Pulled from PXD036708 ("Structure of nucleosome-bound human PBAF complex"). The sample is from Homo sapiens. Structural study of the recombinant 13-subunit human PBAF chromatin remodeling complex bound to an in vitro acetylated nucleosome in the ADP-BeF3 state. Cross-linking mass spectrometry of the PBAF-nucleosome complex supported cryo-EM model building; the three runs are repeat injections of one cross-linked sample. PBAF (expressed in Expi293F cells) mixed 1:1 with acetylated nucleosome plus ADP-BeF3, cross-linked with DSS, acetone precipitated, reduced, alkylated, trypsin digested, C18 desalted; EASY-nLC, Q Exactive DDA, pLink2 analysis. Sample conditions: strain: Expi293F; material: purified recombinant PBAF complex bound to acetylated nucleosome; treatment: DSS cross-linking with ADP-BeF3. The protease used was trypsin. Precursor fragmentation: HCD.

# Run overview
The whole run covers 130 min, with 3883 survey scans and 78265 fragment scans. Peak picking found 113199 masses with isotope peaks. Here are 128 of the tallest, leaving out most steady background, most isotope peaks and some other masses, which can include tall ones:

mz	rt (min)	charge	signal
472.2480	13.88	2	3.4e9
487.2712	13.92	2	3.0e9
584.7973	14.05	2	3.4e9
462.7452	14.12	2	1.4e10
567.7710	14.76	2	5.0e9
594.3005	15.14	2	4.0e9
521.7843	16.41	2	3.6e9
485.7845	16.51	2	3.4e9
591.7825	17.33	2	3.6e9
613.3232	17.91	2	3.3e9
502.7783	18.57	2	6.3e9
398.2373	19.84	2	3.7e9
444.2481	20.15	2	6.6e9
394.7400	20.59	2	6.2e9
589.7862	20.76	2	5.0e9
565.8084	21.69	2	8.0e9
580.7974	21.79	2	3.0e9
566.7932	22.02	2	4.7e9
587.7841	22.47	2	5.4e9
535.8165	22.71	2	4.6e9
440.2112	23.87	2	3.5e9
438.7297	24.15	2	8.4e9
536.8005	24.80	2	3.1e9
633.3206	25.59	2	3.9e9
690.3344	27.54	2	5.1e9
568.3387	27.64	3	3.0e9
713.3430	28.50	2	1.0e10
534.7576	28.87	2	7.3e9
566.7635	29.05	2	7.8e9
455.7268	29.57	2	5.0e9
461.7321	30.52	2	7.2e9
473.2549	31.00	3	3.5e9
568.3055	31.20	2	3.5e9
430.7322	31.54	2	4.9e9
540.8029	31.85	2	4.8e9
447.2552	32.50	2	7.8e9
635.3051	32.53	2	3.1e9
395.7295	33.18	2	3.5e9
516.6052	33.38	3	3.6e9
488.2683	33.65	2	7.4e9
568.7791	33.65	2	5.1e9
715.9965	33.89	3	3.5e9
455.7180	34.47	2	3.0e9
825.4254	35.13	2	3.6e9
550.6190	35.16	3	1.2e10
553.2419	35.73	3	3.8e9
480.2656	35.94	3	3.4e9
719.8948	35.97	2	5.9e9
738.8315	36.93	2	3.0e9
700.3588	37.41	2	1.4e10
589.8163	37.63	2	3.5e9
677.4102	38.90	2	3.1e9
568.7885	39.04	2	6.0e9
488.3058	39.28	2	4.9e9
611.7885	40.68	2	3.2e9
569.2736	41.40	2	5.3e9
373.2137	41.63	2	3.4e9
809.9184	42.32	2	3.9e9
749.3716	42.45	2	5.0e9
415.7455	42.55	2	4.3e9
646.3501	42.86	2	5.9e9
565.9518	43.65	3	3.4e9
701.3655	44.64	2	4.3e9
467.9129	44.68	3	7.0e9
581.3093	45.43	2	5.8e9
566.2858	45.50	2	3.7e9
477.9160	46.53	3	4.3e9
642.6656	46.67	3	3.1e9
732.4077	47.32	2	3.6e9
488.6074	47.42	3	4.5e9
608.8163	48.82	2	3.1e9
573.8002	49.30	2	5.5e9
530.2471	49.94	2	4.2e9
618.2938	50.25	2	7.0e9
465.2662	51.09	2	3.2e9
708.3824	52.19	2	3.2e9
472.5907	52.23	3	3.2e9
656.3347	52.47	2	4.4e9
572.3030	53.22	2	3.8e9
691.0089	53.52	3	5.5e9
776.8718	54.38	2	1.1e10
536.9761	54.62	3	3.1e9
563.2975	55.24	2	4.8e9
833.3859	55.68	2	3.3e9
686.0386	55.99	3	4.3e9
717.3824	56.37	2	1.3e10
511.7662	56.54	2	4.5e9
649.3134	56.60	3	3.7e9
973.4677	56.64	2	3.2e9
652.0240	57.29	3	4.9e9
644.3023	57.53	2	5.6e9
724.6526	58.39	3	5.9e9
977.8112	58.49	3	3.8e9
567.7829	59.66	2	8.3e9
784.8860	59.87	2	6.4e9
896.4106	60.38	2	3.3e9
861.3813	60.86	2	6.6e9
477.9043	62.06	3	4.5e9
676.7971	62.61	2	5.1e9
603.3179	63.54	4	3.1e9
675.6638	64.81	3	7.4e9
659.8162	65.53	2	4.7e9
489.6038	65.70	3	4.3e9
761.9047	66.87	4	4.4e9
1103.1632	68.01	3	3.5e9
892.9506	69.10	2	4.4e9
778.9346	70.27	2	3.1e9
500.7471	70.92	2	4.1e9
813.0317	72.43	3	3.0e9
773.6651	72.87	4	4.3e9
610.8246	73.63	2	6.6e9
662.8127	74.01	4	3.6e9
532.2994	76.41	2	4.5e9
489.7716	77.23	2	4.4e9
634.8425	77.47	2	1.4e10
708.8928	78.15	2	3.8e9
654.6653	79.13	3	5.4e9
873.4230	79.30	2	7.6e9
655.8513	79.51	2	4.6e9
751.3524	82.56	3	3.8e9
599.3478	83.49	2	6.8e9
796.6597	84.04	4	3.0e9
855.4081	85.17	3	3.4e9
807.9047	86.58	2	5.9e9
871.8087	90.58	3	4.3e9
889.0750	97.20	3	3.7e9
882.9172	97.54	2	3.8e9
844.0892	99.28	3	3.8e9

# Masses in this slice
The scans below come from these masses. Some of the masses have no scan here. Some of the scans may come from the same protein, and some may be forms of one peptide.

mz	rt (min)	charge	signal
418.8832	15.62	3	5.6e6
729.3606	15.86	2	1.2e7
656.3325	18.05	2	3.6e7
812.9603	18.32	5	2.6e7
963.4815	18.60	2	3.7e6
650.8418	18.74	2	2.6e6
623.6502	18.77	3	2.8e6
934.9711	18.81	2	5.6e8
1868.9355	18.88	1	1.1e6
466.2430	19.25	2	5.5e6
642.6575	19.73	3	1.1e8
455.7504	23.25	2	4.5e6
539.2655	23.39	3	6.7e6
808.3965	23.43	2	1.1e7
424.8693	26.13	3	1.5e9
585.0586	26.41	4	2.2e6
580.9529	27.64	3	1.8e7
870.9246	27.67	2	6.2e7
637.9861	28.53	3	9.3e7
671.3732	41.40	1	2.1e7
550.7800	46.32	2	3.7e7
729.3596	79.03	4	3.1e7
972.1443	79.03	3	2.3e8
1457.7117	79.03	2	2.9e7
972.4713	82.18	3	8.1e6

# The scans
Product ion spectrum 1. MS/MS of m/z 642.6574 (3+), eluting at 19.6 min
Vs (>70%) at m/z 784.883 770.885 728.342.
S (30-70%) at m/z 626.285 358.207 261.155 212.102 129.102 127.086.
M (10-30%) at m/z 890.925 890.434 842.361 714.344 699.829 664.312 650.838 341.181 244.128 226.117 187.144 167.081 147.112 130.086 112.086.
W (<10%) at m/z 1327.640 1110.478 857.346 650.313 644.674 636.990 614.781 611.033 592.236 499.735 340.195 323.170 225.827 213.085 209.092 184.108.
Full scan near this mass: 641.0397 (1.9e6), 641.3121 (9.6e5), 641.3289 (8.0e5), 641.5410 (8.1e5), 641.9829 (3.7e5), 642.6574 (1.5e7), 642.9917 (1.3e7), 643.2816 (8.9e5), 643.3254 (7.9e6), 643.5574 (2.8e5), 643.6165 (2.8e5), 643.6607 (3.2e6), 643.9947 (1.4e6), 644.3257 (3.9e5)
Peak annotations:
728.342: b(13)^2
784.883: b(14)^2
129.102: y(1)-H2O
358.207: y(3)
212.102: int PN
261.155: y(2)
626.285: b(5)
130.086: y(1)-NH3
147.112: y(1)
842.361: b(7)
244.128: y(2)-NH3
890.434: b(16)^2
341.181: y(3)-NH3
699.829: b(12)^2
664.312: b(11)^2
112.086: immonium R-NH3
650.838: y(12)^2
184.108: int PN-CO
499.735: b(8)^2
340.195: y(3)-H2O
614.781: b(10)^2
636.990: p-NH3^3
1110.478: b(9)-NH3
Peptide: [Carbamidomethyl]-RPAEDTDRETVAGIPNK, 45%; alternatively RPAE[Carbamidomethyl]DTDRETVAGIPNK, 15%; alternatively RPAED[Carbamidomethyl]TDRETVAGIPNK, 10%; alternatively other, 30%
The site of the modification is ambiguous.
From: AT-rich interactive domain-containing protein 2 (ARID2, Q68CP9), if the peptide is right

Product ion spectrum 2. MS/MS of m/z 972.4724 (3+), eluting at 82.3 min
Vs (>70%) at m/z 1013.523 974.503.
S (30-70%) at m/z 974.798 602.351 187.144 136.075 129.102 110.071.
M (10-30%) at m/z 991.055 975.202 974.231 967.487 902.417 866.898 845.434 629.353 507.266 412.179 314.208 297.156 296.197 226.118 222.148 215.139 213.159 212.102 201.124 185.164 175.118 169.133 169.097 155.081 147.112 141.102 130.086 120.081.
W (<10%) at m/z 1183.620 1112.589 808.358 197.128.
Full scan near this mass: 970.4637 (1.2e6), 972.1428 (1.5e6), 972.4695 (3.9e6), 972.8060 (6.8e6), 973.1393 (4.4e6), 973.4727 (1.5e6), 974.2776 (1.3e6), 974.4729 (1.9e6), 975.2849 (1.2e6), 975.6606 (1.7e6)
Peak annotations:
1013.523: y(11)
129.102: y(1)-H2O
602.351: y(6)
507.266: y(11)^2
629.353: b(6)
147.112: y(1)
226.118: int PAG
412.179: int PAGAD
213.159: b(2)
185.164: a(2)
314.208: b(3)
201.124: y(2)-NH3
296.197: b(3)-H2O
845.434: y(9)
130.086: y(1)-NH3
297.156: int PAGA
1112.589: y(12)
1183.620: y(13)
Peptide: IVTISDPNN[Deamidated]AGC[Carbamidomethyl]SATMVAVPAGADPSTVAK, 40%; alternatively IVTISDPN[Deamidated]NAGC[Carbamidomethyl]SATMVAVPAGADPSTVAK, 40%; alternatively other, 20%
The site of the modification is ambiguous.
From: AT-rich interactive domain-containing protein 2 (ARID2, Q68CP9), if the peptide is right

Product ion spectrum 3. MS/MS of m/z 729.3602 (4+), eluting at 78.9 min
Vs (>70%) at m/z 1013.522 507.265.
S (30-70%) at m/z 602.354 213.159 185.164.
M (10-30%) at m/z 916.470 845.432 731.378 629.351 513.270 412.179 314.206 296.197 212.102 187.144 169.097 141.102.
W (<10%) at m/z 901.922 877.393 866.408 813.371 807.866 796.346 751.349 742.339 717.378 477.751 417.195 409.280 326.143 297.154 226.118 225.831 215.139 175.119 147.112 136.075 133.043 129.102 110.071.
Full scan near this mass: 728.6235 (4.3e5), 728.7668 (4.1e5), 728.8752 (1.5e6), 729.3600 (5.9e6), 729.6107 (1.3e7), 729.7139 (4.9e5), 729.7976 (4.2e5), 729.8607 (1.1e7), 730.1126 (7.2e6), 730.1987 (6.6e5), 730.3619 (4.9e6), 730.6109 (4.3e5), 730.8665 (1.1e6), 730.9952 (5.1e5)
Peak annotations:
1013.522: y(11)
507.265: y(11)^2
185.164: a(2)
213.159: b(2)
602.354: y(6)
845.432: y(9)
212.102: int PN
412.179: int PAGAD
629.351: b(6)
187.144: int TI-CO
314.206: b(3)
141.102: int PA-CO
916.470: y(10)
169.097: int PA
296.197: b(3)-H2O
215.139: int TI
129.102: y(1)-H2O
226.118: int PAG
717.378: y(7)
409.280: b(4)-H2O
147.112: y(1)
417.195: int TISD
297.154: int PAGA
133.043: immonium C(cam)
326.143: int PNN
Peptide: IVTISDPNNAGC[Carbamidomethyl]SATMVAVPAGADPSTVAK, 90%
From: AT-rich interactive domain-containing protein 2 (ARID2, Q68CP9)

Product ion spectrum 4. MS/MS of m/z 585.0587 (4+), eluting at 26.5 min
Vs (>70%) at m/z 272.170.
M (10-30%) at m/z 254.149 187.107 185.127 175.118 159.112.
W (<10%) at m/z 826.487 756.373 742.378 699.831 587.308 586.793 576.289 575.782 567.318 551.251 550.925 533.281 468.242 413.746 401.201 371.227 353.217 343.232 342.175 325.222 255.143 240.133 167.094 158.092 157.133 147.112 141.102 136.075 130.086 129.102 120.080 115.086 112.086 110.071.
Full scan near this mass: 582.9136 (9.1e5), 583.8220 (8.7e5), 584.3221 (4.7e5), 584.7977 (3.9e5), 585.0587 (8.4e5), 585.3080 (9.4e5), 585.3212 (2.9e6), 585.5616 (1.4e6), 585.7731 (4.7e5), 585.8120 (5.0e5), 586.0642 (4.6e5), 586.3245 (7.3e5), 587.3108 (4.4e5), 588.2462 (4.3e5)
Peak annotations:
175.118: y(1)
699.831: b(13)^2
826.487: y(7)
413.746: y(7)^2
756.373: b(14)^2
158.092: y(1)-NH3
551.251: b(5)-H2O
112.086: immonium R-NH3
Peptide: RPAEDTDRETVAGIPNK[Carbamidomethyl]VGVR, 35%; alternatively other, 65%
From: AT-rich interactive domain-containing protein 2 (ARID2, Q68CP9), if the peptide is right

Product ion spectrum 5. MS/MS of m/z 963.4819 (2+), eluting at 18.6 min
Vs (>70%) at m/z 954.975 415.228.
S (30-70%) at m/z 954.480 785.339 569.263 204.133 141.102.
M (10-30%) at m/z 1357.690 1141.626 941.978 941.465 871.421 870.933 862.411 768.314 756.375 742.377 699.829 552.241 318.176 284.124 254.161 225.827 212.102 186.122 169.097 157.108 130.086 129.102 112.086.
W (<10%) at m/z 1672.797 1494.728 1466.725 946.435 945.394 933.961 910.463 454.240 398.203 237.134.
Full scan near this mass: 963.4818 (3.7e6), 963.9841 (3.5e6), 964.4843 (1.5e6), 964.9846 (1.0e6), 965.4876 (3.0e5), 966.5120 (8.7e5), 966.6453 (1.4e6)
Peak annotations: none
Peptide: no reliable match

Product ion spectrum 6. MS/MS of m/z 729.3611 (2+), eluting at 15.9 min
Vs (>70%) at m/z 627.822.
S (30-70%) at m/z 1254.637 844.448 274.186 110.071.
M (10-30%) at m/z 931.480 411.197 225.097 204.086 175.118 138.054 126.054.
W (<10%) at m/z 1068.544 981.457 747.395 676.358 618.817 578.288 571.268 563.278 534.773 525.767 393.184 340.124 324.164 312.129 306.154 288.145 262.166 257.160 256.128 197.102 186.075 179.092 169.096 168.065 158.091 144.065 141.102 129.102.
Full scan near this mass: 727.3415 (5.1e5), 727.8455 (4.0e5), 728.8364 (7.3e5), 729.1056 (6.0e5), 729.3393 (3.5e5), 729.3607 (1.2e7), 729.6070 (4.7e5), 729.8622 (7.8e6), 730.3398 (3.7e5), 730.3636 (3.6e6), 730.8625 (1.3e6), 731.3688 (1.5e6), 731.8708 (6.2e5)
Peak annotations:
627.822: Y0^2
274.186: y(2)
844.448: y(8)
110.071: immonium H
1254.637: Y0
138.054: ox HexNAc fragment
225.097: int SH
931.480: y(9)
204.086: ox HexNAc
175.118: y(1)
411.197: b(4)
324.164: b(3)
186.075: ox HexNAc-H2O
168.065: ox HexNAc-2H2O
306.154: b(3)-H2O
534.773: y(10)^2
144.065: ox HexNAc fragment
525.767: y(10)-H2O^2
169.096: b(2)-H2O
981.457: b(10)
197.102: int SH-CO
312.129: int SHS
563.278: y(5)
578.288: y(11)^2
1068.544: y(10)
257.160: y(2)-NH3
747.395: y(7)
571.268: int PALSSD
158.091: y(1)-NH3
256.128: int SPA
393.184: b(4)-H2O
676.358: y(6)
Peptide: VSHSPALSSDVR with O-linked sugar of composition HexNAc1 (+203.079 Da) (unlocalised), 90%
From: AT-rich interactive domain-containing protein 2 (ARID2, Q68CP9)

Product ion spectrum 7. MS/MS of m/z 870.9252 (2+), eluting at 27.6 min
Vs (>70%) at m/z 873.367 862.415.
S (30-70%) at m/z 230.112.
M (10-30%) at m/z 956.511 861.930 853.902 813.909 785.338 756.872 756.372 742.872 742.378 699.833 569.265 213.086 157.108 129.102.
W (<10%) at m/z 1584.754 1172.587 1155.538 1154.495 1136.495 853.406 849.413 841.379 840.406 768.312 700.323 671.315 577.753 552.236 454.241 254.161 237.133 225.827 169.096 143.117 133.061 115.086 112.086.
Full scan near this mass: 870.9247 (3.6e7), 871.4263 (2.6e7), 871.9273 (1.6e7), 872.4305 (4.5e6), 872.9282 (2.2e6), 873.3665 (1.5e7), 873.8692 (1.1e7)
Peak annotations:
862.415: p-NH3^2
230.112: y(2)
569.265: b(5)
785.338: b(7)
861.930: p-H2O^2
756.872: b(14)^2 iso1
756.372: b(14)^2
699.833: b(13)^2
213.086: y(2)-NH3
956.511: y(9)
112.086: immonium R-NH3
254.161: b(2)
552.236: b(5)-NH3
768.312: b(7)-NH3
1172.587: y(11)
1154.495: b(10)-NH3
700.323: y(13)-NH3^2
454.241: b(4)
237.133: b(2)-NH3
1584.754: y(15)
133.061: y(1)
671.315: b(12)^2
577.753: b(10)-NH3^2
169.096: int PA
Peptide: RPAEDTDRETVAGIPN, 99%
From: AT-rich interactive domain-containing protein 2 (ARID2, Q68CP9)

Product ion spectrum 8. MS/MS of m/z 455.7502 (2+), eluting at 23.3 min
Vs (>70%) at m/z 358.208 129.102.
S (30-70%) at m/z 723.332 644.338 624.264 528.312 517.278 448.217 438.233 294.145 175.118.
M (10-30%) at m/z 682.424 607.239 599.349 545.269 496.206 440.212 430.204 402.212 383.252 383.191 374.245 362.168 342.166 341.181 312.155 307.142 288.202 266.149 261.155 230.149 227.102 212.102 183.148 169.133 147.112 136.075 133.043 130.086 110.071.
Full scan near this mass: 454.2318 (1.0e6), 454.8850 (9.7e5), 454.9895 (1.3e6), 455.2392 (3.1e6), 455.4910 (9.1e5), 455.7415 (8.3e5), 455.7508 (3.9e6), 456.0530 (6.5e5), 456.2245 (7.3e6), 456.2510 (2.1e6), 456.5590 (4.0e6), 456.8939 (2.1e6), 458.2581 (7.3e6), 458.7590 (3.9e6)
Peak annotations:
358.208: y(3)
129.102: y(1)-H2O
294.145: b(3)-H2O
528.312: y(5)
440.212: b(5)
147.112: y(1)
599.349: y(6)
383.191: b(4)
341.181: y(3)-NH3
312.155: b(3)
261.155: y(2)
130.086: y(1)-NH3
Peptide: [Glu->pyro-Glu]-ETVAGIPNK, 75%; alternatively other, 25%
From: AT-rich interactive domain-containing protein 2 (ARID2, Q68CP9), if the peptide is right

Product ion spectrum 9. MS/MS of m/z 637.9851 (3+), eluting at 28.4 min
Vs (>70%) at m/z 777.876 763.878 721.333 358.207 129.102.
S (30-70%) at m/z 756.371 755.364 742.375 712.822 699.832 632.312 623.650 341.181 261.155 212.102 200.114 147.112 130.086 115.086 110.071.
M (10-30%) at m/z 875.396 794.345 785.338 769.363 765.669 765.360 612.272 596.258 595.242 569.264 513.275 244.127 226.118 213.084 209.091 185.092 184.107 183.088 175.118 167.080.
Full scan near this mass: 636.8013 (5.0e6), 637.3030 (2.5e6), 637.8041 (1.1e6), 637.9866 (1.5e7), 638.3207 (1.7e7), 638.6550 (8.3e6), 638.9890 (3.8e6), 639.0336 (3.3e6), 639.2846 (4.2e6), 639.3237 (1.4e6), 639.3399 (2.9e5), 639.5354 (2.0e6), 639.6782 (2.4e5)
Peak annotations:
129.102: y(1)-H2O
358.207: y(3)
721.333: b(13)^2
777.876: b(14)^2
763.878: y(14)-H2O^2
212.102: int PN
712.822: b(13)-NH3^2
200.114: b(1)
261.155: y(2)
632.312: p-NH3^3
130.086: y(1)-NH3
147.112: y(1)
341.181: y(3)-NH3
612.272: b(5)
244.127: y(2)-NH3
769.363: b(14)-NH3^2
184.107: int PN-CO
595.242: b(5)-NH3
Peptide: [Carbamyl]-RPAEDTDRETVAGIPNK, 25%; alternatively other, 75%
From: AT-rich interactive domain-containing protein 2 (ARID2, Q68CP9), if the peptide is right

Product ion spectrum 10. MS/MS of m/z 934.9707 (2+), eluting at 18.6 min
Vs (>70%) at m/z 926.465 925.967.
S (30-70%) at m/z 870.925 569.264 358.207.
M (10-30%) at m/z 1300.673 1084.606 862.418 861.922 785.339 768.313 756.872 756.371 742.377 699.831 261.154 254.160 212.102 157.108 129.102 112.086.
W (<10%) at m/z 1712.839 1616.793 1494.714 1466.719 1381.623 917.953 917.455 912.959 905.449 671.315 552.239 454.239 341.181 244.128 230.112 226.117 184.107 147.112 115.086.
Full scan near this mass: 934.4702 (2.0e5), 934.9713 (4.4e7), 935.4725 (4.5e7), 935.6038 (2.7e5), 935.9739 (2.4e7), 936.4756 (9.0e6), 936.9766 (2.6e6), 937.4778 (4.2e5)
Compared with scan 7, this peptide measures about 128.09 Da heavier. Recurring here: that scan's b(2), b(4), b(5), b(7), b(12)^2, b(13)^2 and b(14)^2. Shifted by that mass: that scan's y(1) to 261.154 (y(2) here), y(2) to 358.207 (y(3) here), y(9) to 1084.606 (y(10) here), y(11) to 1300.673 (y(12) here), y(15) to 1712.839 (y(16) here).
Peak annotations:
926.465: p-NH3^2
925.967: p-H2O^2
569.264: b(5)
358.207: y(3)
785.339: b(7)
862.418: b(16)^2 iso1
1084.606: y(10)
261.154: y(2)
212.102: int PN
254.160: b(2)
1300.673: y(12)
129.102: y(1)-H2O
756.872: b(14)^2 iso1
756.371: b(14)^2
112.086: immonium R-NH3
861.922: b(16)^2
699.831: b(13)^2
768.313: b(7)-NH3
454.239: b(4)
552.239: b(5)-NH3
244.128: y(2)-NH3
184.107: int PN-CO
341.181: y(3)-NH3
1494.714: b(14)-NH3
147.112: y(1)
671.315: b(12)^2
1381.623: b(13)-NH3
1712.839: y(16)
Peptide: RPAEDTDRETVAGIPNK, 99%
From: AT-rich interactive domain-containing protein 2 (ARID2, Q68CP9)

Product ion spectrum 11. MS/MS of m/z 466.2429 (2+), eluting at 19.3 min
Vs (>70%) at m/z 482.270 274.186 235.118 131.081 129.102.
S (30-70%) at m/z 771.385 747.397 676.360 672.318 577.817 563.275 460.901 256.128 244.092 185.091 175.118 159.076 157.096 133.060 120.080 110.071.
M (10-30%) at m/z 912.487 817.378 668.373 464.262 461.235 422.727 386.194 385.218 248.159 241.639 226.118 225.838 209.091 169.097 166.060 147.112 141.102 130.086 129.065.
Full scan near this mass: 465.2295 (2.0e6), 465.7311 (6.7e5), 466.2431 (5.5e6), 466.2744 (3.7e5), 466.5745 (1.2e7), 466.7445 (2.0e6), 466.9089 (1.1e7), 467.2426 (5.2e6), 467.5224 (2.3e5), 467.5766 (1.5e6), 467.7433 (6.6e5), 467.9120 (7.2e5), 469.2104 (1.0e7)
Peak annotations:
274.186: y(2)
157.096: a(2)
563.275: y(5)
185.091: b(2)
747.397: y(7)
256.128: b(3)
676.360: y(6)
175.118: y(1)
422.727: y(8)^2
Peptide: SPALSSDVR, 99%
From: AT-rich interactive domain-containing protein 2 (ARID2, Q68CP9)

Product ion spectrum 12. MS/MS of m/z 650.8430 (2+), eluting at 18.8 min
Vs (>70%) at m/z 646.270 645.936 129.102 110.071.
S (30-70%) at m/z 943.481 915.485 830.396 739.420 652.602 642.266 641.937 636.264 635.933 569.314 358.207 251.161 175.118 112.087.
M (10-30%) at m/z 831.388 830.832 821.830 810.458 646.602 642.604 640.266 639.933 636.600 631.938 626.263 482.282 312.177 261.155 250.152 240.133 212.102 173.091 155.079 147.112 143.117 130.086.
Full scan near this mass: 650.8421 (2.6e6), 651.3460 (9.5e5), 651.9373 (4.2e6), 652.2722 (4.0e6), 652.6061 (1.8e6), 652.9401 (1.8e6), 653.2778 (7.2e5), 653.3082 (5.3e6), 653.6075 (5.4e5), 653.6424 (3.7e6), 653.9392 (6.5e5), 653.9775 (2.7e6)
Against scan 10, this peptide measures about 568.26 Da lighter. Shared peaks include scan 10's y(1), y(2) and y(3).
Peak annotations:
129.102: y(1)-H2O
915.485: a(9)
358.207: y(3)
943.481: b(9)
830.396: b(8)
112.087: immonium R-NH3
261.155: y(2)
147.112: y(1)
130.086: y(1)-NH3
Peptide: TDRETVAGIPNK, 90%
From: AT-rich interactive domain-containing protein 2 (ARID2, Q68CP9)

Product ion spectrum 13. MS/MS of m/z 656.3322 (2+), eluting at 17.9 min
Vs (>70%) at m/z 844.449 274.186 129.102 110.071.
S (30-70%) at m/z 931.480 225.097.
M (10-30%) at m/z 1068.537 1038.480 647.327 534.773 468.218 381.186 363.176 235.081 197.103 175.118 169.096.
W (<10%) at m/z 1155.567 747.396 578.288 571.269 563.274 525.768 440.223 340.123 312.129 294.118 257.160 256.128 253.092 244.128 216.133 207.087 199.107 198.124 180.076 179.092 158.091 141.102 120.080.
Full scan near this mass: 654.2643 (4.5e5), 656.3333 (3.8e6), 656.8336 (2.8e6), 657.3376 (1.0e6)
Compared with scan 11, the neutral mass is about 380.18 Da heavier. Shared peaks include that scan's y(1), y(2), y(5) and y(7).
Peak annotations:
110.071: immonium H
274.186: y(2)
844.449: y(8)
129.102: a(1)
931.480: y(9)
225.097: int SH
175.118: y(1)
468.218: b(4)
647.327: p-H2O^2
1068.537: y(10)
1038.480: b(10)
534.773: y(10)^2
363.176: b(3)-H2O
169.096: int PA
381.186: b(3)
197.103: int SH-CO
312.129: int SHS
1155.567: y(11)
256.128: int SPA
207.087: int SH-H2O
578.288: y(11)^2
244.128: b(2)
525.768: y(10)-H2O^2
563.274: y(5)
216.133: a(2)
158.091: y(1)-NH3
257.160: y(2)-NH3
440.223: a(4)
747.396: y(7)
571.269: int PALSSD
141.102: int PA-CO
294.118: int SHS-H2O
Peptide: [Carbamidomethyl]-VSHSPALSSDVR, 85%; alternatively other, 15%
From: AT-rich interactive domain-containing protein 2 (ARID2, Q68CP9)

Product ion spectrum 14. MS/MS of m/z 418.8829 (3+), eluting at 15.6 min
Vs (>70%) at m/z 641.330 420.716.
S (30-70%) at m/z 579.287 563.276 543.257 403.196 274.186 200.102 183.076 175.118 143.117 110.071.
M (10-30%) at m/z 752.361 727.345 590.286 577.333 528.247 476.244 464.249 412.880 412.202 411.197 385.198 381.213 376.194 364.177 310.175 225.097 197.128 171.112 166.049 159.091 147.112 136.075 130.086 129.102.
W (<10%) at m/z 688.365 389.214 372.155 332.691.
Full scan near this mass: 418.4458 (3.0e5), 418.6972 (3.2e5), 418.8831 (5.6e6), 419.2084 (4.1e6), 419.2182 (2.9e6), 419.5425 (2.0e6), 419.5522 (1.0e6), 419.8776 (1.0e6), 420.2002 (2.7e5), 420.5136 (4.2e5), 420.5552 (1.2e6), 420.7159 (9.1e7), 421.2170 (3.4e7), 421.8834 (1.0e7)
Compared with scan 13, the neutral mass is about 57.02 Da lighter. The peaks in common include that scan's y(1), y(2) and y(5). Moved by the same mass: that scan's b(4) to 411.197.
Peak annotations:
274.186: y(2)
563.276: y(5)
110.071: immonium H
175.118: y(1)
579.287: b(6)
412.880: p-H2O^3
476.244: y(4)
411.197: b(4)
389.214: y(3)
Peptide: VSHSPALSSDVR, 99%
From: AT-rich interactive domain-containing protein 2 (ARID2, Q68CP9)

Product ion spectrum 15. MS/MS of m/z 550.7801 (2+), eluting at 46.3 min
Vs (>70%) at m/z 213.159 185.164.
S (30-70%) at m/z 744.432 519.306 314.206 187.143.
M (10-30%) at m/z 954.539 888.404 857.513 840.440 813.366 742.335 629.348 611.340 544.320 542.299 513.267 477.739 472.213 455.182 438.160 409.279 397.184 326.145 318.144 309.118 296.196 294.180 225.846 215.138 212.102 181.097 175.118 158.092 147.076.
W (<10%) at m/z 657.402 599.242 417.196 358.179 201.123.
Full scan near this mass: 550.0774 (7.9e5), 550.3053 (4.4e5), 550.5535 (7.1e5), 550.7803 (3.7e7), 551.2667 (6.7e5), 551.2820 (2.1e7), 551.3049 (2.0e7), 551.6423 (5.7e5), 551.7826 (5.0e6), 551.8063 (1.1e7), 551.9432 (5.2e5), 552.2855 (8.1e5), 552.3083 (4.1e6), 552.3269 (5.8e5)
Against scan 3, this peptide measures about 1813.87 Da lighter. Shared peaks include scan 3's b(2), b(3) and b(6).
Peak annotations:
185.164: a(2)
213.159: b(2)
187.143: int TI-CO
314.206: b(3)
212.102: int PN
147.076: y(2)
296.196: b(3)-H2O
326.145: int PNN
472.213: y(5)
629.348: b(6)
455.182: y(5)-NH3
215.138: int TI
840.440: b(8)
409.279: b(4)-H2O
611.340: b(6)-H2O
397.184: int PNNA
888.404: y(9)
201.123: int VT
417.196: int TISD
Peptide: IVTISDPNNAG, 99%
From: AT-rich interactive domain-containing protein 2 (ARID2, Q68CP9)

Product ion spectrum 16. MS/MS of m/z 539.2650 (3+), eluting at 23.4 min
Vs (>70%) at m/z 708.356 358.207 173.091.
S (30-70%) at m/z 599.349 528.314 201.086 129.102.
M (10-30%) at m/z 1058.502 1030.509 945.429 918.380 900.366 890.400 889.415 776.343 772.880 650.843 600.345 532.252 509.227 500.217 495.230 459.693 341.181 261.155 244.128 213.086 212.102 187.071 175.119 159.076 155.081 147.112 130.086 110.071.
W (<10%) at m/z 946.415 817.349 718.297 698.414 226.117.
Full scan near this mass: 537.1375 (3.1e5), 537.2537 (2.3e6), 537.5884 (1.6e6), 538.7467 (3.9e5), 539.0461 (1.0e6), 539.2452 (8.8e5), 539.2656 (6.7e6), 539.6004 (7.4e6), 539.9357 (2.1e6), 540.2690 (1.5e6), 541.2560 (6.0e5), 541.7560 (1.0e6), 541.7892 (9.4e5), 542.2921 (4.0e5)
Against scan 10, this peptide measures about 253.15 Da lighter. Recurring here: scan 10's y(1), y(2) and y(3). Moved by the same mass: that scan's b(4) to 201.086 (b(2) here).
Peak annotations:
358.207: y(3)
708.356: y(13)^2
173.091: a(2)
201.086: b(2)
599.349: y(6)
129.102: y(1)-H2O
528.314: y(5)
212.102: int PN
261.155: y(2)
918.380: b(8)
147.112: y(1)
130.086: y(1)-NH3
650.843: y(12)^2
341.181: y(3)-NH3
900.366: b(8)-H2O
772.880: y(14)^2
509.227: b(9)^2
500.217: b(9)-H2O^2
244.128: y(2)-NH3
459.693: b(8)^2
698.414: y(7)
Peptide: AEDTDRETVAGIPNK, 99%
From: AT-rich interactive domain-containing protein 2 (ARID2, Q68CP9)

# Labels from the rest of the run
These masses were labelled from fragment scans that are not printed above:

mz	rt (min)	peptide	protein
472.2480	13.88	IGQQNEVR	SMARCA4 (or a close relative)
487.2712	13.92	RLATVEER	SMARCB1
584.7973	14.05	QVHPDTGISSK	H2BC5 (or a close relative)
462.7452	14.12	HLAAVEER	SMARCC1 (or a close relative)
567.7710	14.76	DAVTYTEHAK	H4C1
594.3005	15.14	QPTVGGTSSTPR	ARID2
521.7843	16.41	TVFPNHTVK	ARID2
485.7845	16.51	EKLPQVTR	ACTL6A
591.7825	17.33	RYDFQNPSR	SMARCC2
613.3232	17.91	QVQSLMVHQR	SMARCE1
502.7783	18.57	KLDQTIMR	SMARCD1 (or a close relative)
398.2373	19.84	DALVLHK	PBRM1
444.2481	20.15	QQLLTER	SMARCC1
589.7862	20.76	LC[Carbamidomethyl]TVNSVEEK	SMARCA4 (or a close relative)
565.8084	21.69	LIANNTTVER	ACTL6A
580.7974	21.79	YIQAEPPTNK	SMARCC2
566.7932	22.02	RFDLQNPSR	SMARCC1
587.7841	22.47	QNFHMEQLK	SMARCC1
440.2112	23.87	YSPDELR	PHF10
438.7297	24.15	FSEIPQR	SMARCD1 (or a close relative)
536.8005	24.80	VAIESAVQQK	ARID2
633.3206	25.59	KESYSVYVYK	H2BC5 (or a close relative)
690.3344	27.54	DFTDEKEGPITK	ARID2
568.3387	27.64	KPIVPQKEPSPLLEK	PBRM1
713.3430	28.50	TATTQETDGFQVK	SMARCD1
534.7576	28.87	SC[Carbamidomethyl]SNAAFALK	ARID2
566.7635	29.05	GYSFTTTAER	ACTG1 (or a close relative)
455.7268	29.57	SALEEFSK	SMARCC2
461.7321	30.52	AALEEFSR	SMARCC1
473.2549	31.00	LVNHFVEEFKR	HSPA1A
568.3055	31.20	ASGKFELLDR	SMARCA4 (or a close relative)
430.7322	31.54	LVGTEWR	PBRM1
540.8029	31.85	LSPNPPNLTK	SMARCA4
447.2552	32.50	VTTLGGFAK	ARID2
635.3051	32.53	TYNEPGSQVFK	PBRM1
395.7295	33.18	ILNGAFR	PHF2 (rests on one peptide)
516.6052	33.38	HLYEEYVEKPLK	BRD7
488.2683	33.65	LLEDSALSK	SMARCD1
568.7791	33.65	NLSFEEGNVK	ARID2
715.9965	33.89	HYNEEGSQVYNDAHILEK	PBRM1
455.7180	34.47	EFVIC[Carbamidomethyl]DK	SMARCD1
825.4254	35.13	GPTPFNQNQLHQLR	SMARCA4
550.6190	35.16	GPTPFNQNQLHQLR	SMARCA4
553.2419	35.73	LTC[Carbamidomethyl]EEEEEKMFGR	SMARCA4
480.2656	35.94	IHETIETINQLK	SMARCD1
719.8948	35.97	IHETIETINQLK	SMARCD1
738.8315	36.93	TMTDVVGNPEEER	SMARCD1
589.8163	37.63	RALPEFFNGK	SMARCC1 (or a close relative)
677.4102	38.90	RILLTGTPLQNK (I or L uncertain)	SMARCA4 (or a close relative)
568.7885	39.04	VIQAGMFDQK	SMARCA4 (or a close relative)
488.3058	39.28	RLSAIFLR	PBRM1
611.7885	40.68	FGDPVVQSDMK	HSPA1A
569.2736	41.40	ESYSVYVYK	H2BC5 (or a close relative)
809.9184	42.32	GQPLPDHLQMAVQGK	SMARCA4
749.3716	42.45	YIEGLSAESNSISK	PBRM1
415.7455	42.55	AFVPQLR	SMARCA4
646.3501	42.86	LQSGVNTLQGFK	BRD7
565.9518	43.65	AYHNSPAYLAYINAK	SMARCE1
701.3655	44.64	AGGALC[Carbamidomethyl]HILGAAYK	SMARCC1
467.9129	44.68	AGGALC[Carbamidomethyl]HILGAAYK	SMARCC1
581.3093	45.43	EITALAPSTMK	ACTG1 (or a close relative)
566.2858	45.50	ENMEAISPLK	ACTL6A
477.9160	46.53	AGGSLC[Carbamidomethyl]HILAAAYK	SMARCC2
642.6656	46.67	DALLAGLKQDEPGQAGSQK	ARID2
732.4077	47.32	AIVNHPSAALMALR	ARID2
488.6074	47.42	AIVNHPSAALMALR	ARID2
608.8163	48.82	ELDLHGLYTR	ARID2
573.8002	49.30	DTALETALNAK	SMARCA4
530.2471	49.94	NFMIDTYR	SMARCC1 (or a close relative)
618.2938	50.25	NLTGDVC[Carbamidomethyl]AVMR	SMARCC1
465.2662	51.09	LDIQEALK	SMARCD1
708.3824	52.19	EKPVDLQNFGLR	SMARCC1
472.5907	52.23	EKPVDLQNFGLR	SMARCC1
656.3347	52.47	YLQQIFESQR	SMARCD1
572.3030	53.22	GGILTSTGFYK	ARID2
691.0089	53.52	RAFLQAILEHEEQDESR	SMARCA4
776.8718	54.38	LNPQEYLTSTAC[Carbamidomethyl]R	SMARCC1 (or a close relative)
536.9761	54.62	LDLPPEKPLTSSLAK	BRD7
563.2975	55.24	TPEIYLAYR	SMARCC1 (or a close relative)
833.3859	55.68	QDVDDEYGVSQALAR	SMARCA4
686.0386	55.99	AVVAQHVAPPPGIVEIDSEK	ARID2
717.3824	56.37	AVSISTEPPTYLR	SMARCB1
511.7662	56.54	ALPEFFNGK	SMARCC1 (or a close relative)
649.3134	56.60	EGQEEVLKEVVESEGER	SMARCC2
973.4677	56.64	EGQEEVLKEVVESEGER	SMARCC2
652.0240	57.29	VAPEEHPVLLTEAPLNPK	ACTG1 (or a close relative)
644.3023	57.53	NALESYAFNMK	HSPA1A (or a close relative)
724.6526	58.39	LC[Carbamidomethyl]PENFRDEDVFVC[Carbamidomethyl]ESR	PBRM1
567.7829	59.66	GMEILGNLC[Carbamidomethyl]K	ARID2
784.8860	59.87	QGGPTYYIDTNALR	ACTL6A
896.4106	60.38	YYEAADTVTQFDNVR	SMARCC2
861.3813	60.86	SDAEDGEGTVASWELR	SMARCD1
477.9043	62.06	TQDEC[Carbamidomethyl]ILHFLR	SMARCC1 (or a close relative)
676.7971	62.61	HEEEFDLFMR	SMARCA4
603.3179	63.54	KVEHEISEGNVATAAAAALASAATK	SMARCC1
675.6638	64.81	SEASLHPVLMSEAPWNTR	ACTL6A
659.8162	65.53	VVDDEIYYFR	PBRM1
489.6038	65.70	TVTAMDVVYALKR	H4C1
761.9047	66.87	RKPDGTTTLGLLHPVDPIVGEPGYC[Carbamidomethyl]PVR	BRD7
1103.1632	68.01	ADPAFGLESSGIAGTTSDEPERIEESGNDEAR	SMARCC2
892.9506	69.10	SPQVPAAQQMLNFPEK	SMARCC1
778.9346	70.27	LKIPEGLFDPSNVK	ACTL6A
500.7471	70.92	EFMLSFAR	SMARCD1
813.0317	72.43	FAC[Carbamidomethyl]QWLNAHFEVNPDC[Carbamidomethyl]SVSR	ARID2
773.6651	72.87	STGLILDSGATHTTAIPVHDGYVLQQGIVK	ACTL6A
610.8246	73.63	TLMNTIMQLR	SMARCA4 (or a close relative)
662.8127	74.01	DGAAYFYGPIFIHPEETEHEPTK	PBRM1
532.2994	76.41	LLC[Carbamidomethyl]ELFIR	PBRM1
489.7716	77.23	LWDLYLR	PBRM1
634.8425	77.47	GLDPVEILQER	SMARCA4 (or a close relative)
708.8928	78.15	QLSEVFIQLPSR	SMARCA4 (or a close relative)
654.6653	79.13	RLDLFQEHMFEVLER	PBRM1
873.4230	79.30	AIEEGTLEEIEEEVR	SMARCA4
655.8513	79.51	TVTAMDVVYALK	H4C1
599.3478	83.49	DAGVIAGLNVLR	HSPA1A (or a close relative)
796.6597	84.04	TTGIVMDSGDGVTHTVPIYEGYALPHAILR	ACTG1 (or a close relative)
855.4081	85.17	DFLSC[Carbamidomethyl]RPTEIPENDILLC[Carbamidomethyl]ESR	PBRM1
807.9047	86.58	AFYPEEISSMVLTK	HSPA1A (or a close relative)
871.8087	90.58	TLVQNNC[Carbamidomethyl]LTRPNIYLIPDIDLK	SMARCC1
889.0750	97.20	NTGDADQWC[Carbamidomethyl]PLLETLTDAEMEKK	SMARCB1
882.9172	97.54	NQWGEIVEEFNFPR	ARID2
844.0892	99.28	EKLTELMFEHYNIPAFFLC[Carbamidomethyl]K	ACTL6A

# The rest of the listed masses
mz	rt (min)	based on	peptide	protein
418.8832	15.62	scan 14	VSHSPALSSDVR	ARID2
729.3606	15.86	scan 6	VSHSPALSSDVR, carrying O-linked sugar of composition HexNAc1 (+203.079 Da) at an undetermined site	ARID2
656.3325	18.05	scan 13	[Carbamidomethyl]-VSHSPALSSDVR	ARID2
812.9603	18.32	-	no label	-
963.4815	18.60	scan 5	no label	-
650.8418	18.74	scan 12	TDRETVAGIPNK	ARID2
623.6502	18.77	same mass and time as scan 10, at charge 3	RPAEDTDRETVAGIPNK	ARID2
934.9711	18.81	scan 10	RPAEDTDRETVAGIPNK	ARID2
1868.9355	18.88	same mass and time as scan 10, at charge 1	RPAEDTDRETVAGIPNK	ARID2
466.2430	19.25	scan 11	SPALSSDVR	ARID2
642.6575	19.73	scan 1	[Carbamidomethyl]-RPAEDTDRETVAGIPNK (only a guess)	ARID2, if the peptide is right
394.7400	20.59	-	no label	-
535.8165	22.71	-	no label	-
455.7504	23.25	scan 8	[Glu->pyro-Glu]-ETVAGIPNK (uncertain)	ARID2, if the peptide is right
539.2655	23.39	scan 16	AEDTDRETVAGIPNK	ARID2
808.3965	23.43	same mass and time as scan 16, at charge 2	AEDTDRETVAGIPNK	ARID2
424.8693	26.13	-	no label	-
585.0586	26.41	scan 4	RPAEDTDRETVAGIPNK[Carbamidomethyl]VGVR (only a guess)	ARID2, if the peptide is right
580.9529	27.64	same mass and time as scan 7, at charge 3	RPAEDTDRETVAGIPN	ARID2
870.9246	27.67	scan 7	RPAEDTDRETVAGIPN	ARID2
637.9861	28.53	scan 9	[Carbamyl]-RPAEDTDRETVAGIPNK (only a guess)	ARID2, if the peptide is right
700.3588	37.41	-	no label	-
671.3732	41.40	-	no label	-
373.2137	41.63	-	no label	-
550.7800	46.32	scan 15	IVTISDPNNAG	ARID2
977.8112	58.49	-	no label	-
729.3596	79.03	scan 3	IVTISDPNNAGC[Carbamidomethyl]SATMVAVPAGADPSTVAK	ARID2
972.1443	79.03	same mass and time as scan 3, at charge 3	IVTISDPNNAGC[Carbamidomethyl]SATMVAVPAGADPSTVAK	ARID2
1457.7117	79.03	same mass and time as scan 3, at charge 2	IVTISDPNNAGC[Carbamidomethyl]SATMVAVPAGADPSTVAK	ARID2
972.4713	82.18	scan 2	IVTISDPNN[Deamidated]AGC[Carbamidomethyl]SATMVAVPAGADPSTVAK (only a guess)	ARID2, if the peptide is right
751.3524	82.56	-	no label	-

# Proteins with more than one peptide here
- Scans 3, 6, 7, 10, 11, 12, 13, 14, 15 and 16: 8 peptides of AT-rich interactive domain-containing protein 2 (ARID2, Q68CP9). These scans cover residues 1493-1504, 1517-1533 and 1538-1567 of its 1835 residues. Scans 1, 2, 4, 8 and 9 may belong here too.